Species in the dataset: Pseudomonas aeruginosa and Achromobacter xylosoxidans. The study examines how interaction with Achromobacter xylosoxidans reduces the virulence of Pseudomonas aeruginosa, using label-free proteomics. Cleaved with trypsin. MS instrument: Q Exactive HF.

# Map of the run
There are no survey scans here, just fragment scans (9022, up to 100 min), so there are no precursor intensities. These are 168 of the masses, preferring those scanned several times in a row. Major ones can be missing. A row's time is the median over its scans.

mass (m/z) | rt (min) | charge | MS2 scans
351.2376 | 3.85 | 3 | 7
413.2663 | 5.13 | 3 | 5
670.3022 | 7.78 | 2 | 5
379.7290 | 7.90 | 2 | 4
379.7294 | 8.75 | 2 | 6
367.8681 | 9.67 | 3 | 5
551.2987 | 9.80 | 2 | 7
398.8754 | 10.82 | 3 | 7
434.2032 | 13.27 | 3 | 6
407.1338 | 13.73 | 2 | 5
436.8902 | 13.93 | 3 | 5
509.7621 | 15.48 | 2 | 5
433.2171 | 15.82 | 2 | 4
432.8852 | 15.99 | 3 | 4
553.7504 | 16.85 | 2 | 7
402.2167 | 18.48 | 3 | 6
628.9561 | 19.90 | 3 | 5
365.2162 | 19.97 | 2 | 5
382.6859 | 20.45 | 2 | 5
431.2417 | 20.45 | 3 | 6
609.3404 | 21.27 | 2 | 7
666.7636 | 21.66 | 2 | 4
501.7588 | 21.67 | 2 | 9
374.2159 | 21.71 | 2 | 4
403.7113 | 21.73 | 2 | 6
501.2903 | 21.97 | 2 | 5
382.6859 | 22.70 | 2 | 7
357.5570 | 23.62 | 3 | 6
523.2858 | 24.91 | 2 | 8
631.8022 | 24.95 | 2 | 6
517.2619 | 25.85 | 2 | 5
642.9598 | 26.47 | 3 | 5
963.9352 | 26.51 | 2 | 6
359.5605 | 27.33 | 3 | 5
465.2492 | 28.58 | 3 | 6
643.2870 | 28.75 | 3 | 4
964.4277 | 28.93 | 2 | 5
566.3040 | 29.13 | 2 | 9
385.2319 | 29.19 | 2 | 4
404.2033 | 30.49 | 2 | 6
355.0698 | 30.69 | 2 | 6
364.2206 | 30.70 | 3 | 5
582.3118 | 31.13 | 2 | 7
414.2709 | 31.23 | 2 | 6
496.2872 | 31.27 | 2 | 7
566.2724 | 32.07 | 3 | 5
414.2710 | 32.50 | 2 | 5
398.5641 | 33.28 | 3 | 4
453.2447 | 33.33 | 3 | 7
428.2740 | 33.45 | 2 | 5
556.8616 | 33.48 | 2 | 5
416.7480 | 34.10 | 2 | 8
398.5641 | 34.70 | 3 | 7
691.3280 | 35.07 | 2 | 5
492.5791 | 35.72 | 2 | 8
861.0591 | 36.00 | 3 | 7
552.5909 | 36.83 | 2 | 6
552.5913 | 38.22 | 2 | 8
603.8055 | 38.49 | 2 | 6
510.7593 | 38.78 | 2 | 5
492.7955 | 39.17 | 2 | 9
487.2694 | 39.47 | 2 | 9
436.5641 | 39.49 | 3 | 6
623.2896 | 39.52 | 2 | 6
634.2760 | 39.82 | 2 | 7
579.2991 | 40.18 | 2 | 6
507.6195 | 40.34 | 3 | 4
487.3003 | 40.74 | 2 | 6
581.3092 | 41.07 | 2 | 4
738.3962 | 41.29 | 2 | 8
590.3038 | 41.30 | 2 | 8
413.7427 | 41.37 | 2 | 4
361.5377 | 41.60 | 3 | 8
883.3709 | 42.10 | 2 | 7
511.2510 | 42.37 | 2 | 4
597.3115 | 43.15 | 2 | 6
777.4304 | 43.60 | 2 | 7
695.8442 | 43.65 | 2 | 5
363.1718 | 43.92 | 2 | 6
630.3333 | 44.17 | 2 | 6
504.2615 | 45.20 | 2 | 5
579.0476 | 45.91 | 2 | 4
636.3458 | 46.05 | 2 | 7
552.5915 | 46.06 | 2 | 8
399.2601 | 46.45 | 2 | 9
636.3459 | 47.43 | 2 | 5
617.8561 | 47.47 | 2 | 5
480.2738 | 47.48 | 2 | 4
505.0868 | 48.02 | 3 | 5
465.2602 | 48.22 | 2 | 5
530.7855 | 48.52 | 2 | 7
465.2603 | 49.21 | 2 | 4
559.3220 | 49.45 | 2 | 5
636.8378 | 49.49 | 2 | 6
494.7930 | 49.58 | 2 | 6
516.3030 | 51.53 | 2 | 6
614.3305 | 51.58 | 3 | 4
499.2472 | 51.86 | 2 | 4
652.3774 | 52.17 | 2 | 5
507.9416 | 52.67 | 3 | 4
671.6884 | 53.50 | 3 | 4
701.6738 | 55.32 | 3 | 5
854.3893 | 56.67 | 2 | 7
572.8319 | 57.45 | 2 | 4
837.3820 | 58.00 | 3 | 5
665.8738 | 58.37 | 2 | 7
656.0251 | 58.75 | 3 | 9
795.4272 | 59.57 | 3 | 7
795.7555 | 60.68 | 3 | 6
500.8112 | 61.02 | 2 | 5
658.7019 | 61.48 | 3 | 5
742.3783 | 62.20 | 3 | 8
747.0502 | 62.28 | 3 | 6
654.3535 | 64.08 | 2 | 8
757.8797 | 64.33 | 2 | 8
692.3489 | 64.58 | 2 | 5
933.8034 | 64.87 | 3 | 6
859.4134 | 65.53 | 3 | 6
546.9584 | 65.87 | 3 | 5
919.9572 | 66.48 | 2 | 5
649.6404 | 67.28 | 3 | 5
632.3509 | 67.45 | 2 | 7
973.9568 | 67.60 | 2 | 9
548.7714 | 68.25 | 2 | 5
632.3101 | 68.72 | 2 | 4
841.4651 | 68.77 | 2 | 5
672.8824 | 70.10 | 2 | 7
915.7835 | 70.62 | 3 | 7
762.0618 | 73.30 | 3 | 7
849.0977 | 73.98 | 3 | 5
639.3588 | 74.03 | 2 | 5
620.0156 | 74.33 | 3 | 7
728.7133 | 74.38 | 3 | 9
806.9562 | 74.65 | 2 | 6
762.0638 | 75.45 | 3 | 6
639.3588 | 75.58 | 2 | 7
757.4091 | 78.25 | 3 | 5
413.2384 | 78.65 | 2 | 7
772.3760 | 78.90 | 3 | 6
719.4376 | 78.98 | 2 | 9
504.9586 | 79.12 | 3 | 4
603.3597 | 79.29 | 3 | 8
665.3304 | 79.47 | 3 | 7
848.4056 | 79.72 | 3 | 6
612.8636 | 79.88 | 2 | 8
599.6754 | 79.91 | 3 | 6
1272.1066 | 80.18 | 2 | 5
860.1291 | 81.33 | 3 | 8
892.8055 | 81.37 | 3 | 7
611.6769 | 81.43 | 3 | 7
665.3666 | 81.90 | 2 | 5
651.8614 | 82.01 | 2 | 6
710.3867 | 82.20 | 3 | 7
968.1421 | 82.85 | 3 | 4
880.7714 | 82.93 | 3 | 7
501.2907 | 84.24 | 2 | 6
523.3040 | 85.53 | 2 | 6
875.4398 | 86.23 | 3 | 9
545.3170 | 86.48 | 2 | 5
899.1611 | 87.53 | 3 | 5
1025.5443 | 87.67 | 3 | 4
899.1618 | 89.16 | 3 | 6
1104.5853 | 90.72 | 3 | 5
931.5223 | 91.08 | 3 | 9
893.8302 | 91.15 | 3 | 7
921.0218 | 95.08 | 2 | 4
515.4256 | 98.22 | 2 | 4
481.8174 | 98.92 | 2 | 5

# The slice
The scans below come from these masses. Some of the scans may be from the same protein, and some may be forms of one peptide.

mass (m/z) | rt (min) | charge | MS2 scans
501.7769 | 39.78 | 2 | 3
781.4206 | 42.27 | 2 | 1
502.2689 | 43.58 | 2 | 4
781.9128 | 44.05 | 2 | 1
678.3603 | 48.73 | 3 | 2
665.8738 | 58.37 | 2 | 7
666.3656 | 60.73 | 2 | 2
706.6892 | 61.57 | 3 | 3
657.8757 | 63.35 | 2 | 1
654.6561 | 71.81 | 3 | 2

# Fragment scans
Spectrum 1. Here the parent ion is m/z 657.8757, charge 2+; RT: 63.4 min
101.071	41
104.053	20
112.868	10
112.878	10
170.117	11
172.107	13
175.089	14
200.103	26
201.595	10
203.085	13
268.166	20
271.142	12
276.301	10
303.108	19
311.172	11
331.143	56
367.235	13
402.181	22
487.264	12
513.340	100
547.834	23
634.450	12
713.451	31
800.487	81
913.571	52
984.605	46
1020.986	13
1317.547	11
Annotated peaks:
513.340	y5
713.451	y7 +SL
800.487	y8 +S
913.571	y9 +L
984.605	y10 +A
203.085	b2 +MA
331.143	b3 +Q
402.181	b4 +A
547.834	y11-H2O^2
175.089	a2
172.107	internal-AQ-CO
200.103	internal-AQ
268.166	internal-LPG
271.142	internal-AQA
367.235	internal-PGLV
101.071	immonium Q
104.053	immonium M
Matches:
* MAQALSSLPGLVK: almost certain, 99%
Protein: A-type flagellar hook-associated protein 2 (fliD, O33421, Pseudomonas aeruginosa)

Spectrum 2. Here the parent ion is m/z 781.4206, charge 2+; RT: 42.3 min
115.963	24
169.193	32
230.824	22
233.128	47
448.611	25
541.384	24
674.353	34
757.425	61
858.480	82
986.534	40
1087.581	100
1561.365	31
Annotated peaks:
757.425	y7
858.480	y8 +T
986.534	y9 +Q
1087.581	y10 +T
674.353	y12^2 +PY
Matches:
* LTPYTQTGGVLQQR: highly likely, 90%
Protein: A-type flagellar hook-associated protein 2 (fliD, O33421, Pseudomonas aeruginosa)

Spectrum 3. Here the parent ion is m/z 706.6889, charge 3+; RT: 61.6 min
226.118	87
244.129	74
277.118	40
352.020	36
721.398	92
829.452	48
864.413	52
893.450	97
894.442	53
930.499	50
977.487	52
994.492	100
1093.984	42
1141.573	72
Annotated peaks:
721.398	y6
893.450	y8 +GD
994.492	y9 +T
1141.573	y10 +F
244.129	b2 +DK
864.413	b8
977.487	b9 +L
829.452	y8-CH4SO
930.499	y9-CH4SO
226.118	b2-H2O
277.118	internal-FE
Matches:
* DKFESVSALFTGDTGLM[Oxidation]KR: highly likely, 90%
Protein: A-type flagellar hook-associated protein 2 (fliD, O33421, Pseudomonas aeruginosa)

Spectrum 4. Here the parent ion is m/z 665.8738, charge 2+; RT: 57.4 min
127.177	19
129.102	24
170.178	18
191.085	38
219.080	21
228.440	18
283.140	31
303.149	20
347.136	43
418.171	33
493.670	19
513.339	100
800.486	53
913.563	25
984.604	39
Compared with scan 1, the neutral mass is about 16.00 Da heavier. Recurring here: that scan's y5, y8, y9 and y10. Shifted by that mass: that scan's b2 to 219.080, b3 to 347.136, b4 to 418.171.
Annotated peaks:
513.339	y5
800.486	y8 +SSL
913.563	y9 +L
984.604	y10 +A
219.080	b2 +M[Oxidation]A
347.136	b3 +Q
418.171	b4 +A
129.102	y1-H2O
283.140	b3-CH4SO
191.085	a2
Matches:
* M[Oxidation]AQALSSLPGLVK: highly likely, 90%
Protein: A-type flagellar hook-associated protein 2 (fliD, O33421, Pseudomonas aeruginosa)

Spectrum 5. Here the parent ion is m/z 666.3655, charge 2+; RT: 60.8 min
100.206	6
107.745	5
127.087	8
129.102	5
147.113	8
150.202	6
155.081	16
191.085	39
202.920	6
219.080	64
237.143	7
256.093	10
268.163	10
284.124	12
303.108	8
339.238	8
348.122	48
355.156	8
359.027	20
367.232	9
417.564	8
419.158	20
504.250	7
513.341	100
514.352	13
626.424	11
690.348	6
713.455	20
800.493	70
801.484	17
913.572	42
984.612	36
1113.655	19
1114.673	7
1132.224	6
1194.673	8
Against scan 4, the neutral mass is about 0.98 Da heavier. Recurring here: scan 4's b2, y5, y8, y9 and y10. Shifted by that mass: scan 4's b3 to 348.122, b4 to 419.158.
Annotated peaks:
147.113	y1 +K
513.341	y5
626.424	y6 +L
713.455	y7 +S
800.493	y8 +S
913.572	y9 +L
984.612	y10 +A
1113.655	y11 +Q[Deamidated]
219.080	b2 +M[Oxidation]A
348.122	b3 +Q[Deamidated]
419.158	b4 +A
129.102	y1-H2O
155.081	b2-CH4SO
284.124	b3-CH4SO
191.085	a2
367.232	internal-PGLV
Matches:
* M[Oxidation]AQ[Deamidated]ALSSLPGLVK: almost certain, 99%
Protein: A-type flagellar hook-associated protein 2 (fliD, O33421, Pseudomonas aeruginosa)

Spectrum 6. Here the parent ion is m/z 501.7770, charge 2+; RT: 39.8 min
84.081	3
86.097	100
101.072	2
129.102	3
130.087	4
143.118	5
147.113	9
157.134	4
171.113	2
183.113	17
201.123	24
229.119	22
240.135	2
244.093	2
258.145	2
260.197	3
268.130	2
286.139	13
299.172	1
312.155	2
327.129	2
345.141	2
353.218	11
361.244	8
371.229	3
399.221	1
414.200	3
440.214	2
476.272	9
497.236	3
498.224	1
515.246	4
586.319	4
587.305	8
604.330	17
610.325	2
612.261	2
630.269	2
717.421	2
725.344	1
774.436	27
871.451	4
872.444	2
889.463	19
Annotated peaks:
147.113	y1 +K
260.197	y2 +I
361.244	y3 +T
476.272	y4 +D
604.330	y5 +Q
717.421	y6 +L
774.436	y7 +G
889.463	y8 +D
229.119	b2 +LD
286.139	b3 +G
399.221	b4 +L
129.102	y1-H2O
130.087	y1-NH3
586.319	y5-H2O
587.305	y5-NH3
871.451	y8-H2O
872.444	y8-NH3
268.130	b3-H2O
725.344	b7-H2O
201.123	a2
258.145	a3
371.229	a4
143.118	internal-GL-CO
171.113	internal-GL
244.093	internal-QD
299.172	internal-GLQ
327.129	internal-QDT-H2O
345.141	internal-QDT
414.200	internal-DGLQ
84.081	immonium K-NH3
86.097	immonium L/I
101.072	immonium Q
Matches:
* LDGLQDTIK: almost certain, 99%
Protein: A-type flagellar hook-associated protein 2 (fliD, O33421, Pseudomonas aeruginosa)

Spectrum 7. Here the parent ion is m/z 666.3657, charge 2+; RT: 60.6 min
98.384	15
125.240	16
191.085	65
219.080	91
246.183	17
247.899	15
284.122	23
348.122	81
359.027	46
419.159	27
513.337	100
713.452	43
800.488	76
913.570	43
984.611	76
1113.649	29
The same precursor as scan 5 and at about the same time. Recurring here: that scan's b3, b4, y5, y7, y8, y9, y10 and y11.
Annotated peaks:
246.183	y2 +VK
513.337	y5 +PGL
713.452	y7 +SL
800.488	y8 +S
913.570	y9 +L
984.611	y10 +A
1113.649	y11 +Q[Deamidated]
219.080	b2 +M[Oxidation]A
348.122	b3 +Q[Deamidated]
419.159	b4 +A
284.122	b3-CH4SO
191.085	a2
Matches:
* M[Oxidation]AQ[Deamidated]ALSSLPGLVK: almost certain, 99%
Protein: A-type flagellar hook-associated protein 2 (fliD, O33421, Pseudomonas aeruginosa)

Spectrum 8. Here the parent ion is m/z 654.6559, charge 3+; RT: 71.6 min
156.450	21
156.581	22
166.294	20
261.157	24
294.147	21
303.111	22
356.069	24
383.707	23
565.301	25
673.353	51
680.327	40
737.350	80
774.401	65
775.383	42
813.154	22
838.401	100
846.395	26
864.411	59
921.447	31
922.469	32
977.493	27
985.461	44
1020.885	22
Against scan 3, this peptide measures about 156.10 Da lighter. The peaks in common include that scan's b8 and b9. Moved by the same mass: that scan's y6 to 565.301 (y5 here), y8 to 737.350 (y7 here), y9 to 838.401 (y8 here), y10 to 985.461 (y9 here).
Annotated peaks:
294.147	y2 +M[Oxidation]K
565.301	y5 +TGL
680.327	y6 +D
737.350	y7 +G
838.401	y8 +T
985.461	y9 +F
864.411	b8
977.493	b9 +L
673.353	y7-CH4SO
774.401	y8-CH4SO
846.395	b8-H2O
261.157	internal-LF
Matches:
* DKFESVSALFTGDTGLM[Oxidation]K: highly likely, 90%
Protein: A-type flagellar hook-associated protein 2 (fliD, O33421, Pseudomonas aeruginosa)

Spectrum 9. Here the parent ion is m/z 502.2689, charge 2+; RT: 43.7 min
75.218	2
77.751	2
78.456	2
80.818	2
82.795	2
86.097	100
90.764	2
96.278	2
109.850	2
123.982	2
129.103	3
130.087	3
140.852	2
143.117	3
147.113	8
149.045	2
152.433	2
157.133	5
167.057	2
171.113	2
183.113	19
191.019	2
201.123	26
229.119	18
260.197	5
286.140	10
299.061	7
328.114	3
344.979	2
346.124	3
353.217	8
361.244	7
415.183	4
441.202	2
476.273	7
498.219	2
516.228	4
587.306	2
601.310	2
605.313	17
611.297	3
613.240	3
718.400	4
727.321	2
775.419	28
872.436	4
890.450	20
Against scan 6, the neutral mass is about 0.98 Da heavier. Recurring here: that scan's b2, b3, y1, y2, y3 and y4. Shifted by that mass: scan 6's y5 to 605.313, y6 to 718.400, y7 to 775.419, y8 to 890.450.
Annotated peaks:
147.113	y1 +K
260.197	y2 +I
361.244	y3 +T
476.273	y4 +D
605.313	y5 +Q[Deamidated]
718.400	y6 +L
775.419	y7 +G
890.450	y8 +D
229.119	b2 +LD
286.140	b3 +G
129.103	y1-H2O
130.087	y1-NH3
587.306	y5-H2O
872.436	y8-H2O
727.321	b7-NH3
201.123	a2
143.117	internal-GL-CO
171.113	internal-GL
328.114	internal-Q[Deamidated]DT-H2O
346.124	internal-Q[Deamidated]DT
415.183	internal-DGLQ[Deamidated]
86.097	immonium L/I
Matches:
* LDGLQ[Deamidated]DTIK: almost certain, 99%
Protein: A-type flagellar hook-associated protein 2 (fliD, O33421, Pseudomonas aeruginosa)

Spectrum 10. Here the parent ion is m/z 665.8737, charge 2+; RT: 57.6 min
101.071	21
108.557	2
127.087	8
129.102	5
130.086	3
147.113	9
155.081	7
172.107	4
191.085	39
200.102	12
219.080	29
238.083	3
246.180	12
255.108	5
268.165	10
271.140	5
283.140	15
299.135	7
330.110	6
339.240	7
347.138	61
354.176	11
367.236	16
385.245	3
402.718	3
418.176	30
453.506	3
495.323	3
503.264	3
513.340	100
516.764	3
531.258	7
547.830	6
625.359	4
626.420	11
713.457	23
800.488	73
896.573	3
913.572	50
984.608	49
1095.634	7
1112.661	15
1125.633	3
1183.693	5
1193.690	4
Same precursor as scan 4 and at about the same time. Shared peaks include scan 4's b2, b3, b4, y5, y8, y9 and y10.
Annotated peaks:
147.113	y1 +K
246.180	y2 +V
513.340	y5 +PGL
626.420	y6 +L
713.457	y7 +S
800.488	y8 +S
913.572	y9 +L
984.608	y10 +A
1112.661	y11 +Q
1183.693	y12 +A
219.080	b2 +M[Oxidation]A
347.138	b3 +Q
418.176	b4 +A
531.258	b5 +L
129.102	y1-H2O
130.086	y1-NH3
1095.634	y11-NH3
547.830	y11-H2O^2
155.081	b2-CH4SO
283.140	b3-CH4SO
330.110	b3-NH3
354.176	b4-CH4SO
191.085	a2
503.264	a5
172.107	internal-AQ-CO
200.102	internal-AQ
268.165	internal-LPG
271.140	internal-AQA
367.236	internal-PGLV
101.071	immonium Q
Matches:
* M[Oxidation]AQALSSLPGLVK: almost certain, 99%
Protein: A-type flagellar hook-associated protein 2 (fliD, O33421, Pseudomonas aeruginosa)

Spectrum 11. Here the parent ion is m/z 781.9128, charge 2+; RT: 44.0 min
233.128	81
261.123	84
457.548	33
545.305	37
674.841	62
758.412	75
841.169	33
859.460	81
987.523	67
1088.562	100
Annotated peaks:
545.305	y4
758.412	y7 +GGV
859.460	y8 +T
987.523	y9 +Q
1088.562	y10 +T
674.841	y12^2 +PY
233.128	internal-PY-CO
261.123	internal-PY
Matches:
* LTPYTQTGGVLQQ[Deamidated]R: about even, 45%
* LTPYTQTGGVLQ[Deamidated]QR: about even, 45%
Positional isomers that this scan does not fully resolve.
Protein: A-type flagellar hook-associated protein 2 (fliD, O33421, Pseudomonas aeruginosa)

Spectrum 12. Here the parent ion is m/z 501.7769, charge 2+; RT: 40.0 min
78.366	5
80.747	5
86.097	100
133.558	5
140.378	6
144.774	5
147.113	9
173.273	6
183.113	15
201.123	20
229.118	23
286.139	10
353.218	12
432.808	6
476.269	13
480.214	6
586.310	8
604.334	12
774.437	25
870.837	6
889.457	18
The same precursor as scan 6 and at about the same time. Recurring here: that scan's b2, b3, y1, y4, y5, y7 and y8.
Annotated peaks:
147.113	y1 +K
476.269	y4 +DTI
604.334	y5 +Q
774.437	y7 +GL
889.457	y8 +D
229.118	b2 +LD
286.139	b3 +G
586.310	y5-H2O
201.123	a2
86.097	immonium L/I
Matches:
* LDGLQDTIK: almost certain, 99%
Protein: A-type flagellar hook-associated protein 2 (fliD, O33421, Pseudomonas aeruginosa)

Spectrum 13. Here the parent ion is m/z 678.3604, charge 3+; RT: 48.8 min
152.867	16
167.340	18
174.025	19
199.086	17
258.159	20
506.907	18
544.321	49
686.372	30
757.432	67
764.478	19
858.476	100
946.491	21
Annotated peaks:
544.321	y4
757.432	y7 +GGV
858.476	y8 +T
686.372	b6
946.491	b8 +PY
Matches:
* LDDKLTPYTQTGGVLQQR: highly likely, 90%
Protein: A-type flagellar hook-associated protein 2 (fliD, O33421, Pseudomonas aeruginosa)

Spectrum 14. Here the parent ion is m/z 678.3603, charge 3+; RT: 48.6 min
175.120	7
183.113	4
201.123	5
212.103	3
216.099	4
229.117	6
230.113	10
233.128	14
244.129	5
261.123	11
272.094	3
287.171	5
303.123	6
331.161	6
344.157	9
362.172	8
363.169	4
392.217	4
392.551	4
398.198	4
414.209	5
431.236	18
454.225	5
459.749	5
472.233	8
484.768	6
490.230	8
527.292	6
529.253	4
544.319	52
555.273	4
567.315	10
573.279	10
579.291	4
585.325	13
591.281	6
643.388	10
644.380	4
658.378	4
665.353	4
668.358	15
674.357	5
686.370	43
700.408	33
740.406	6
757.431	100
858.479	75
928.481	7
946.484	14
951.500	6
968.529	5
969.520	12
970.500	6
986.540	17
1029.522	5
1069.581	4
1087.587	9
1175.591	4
The same precursor as scan 13 and at about the same time. Shared peaks include that scan's b6, b8, y4, y7 and y8.
Annotated peaks:
175.120	y1 +R
431.236	y3 +QQ
544.319	y4 +L
643.388	y5 +V
700.408	y6 +G
757.431	y7 +G
858.479	y8 +T
986.540	y9 +Q
1087.587	y10 +T
674.357	y12^2 +PY
229.117	b2 +LD
472.233	b4 +DK
585.325	b5 +L
686.370	b6 +T
392.217	b7^2 +P
946.484	b8 +Y
1175.591	b10 +TQ
414.209	y3-NH3
527.292	y4-NH3
740.406	y7-NH3
968.529	y9-H2O
969.520	y9-NH3
484.768	y9-H2O^2
1069.581	y10-H2O
665.353	y12-H2O^2
951.500	y17-H2O^2
454.225	b4-H2O
567.315	b5-H2O
668.358	b6-H2O
928.481	b8-H2O
1029.522	b9-H2O
579.291	b10-H2O^2
201.123	a2
658.378	a6
212.103	internal-TQ-H2O
216.099	internal-TGG
230.113	internal-TQ
233.128	internal-PY-CO
244.129	internal-DK
261.123	internal-PY
331.161	internal-TQT
344.157	internal-QTGG
362.172	internal-TPY
490.230	internal-PYTQ
591.281	internal-PYTQT
Matches:
* LDDKLTPYTQTGGVLQQR: almost certain, 99%
Protein: A-type flagellar hook-associated protein 2 (fliD, O33421, Pseudomonas aeruginosa)

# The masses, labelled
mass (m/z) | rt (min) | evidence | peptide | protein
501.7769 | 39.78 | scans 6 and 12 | LDGLQDTIK | fliD
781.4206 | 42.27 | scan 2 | LTPYTQTGGVLQQR | fliD
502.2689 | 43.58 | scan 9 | LDGLQ[Deamidated]DTIK | fliD
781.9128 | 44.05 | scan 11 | LTPYTQTGGVLQQ[Deamidated]R (site uncertain) | fliD
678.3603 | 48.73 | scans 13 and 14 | LDDKLTPYTQTGGVLQQR | fliD
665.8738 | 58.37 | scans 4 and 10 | M[Oxidation]AQALSSLPGLVK | fliD
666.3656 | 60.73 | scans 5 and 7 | M[Oxidation]AQ[Deamidated]ALSSLPGLVK | fliD
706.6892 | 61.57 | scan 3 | DKFESVSALFTGDTGLM[Oxidation]KR | fliD
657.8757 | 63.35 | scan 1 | MAQALSSLPGLVK | fliD
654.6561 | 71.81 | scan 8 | DKFESVSALFTGDTGLM[Oxidation]K | fliD

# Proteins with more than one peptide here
- Scans 1, 2, 3, 4, 5, 6, 7, 8, 9, 10, 11, 12, 13 and 14: 6 peptides of A-type flagellar hook-associated protein 2 (fliD, O33421, Pseudomonas aeruginosa). These scans cover residues 378-423 and 464-476 of its 478 residues.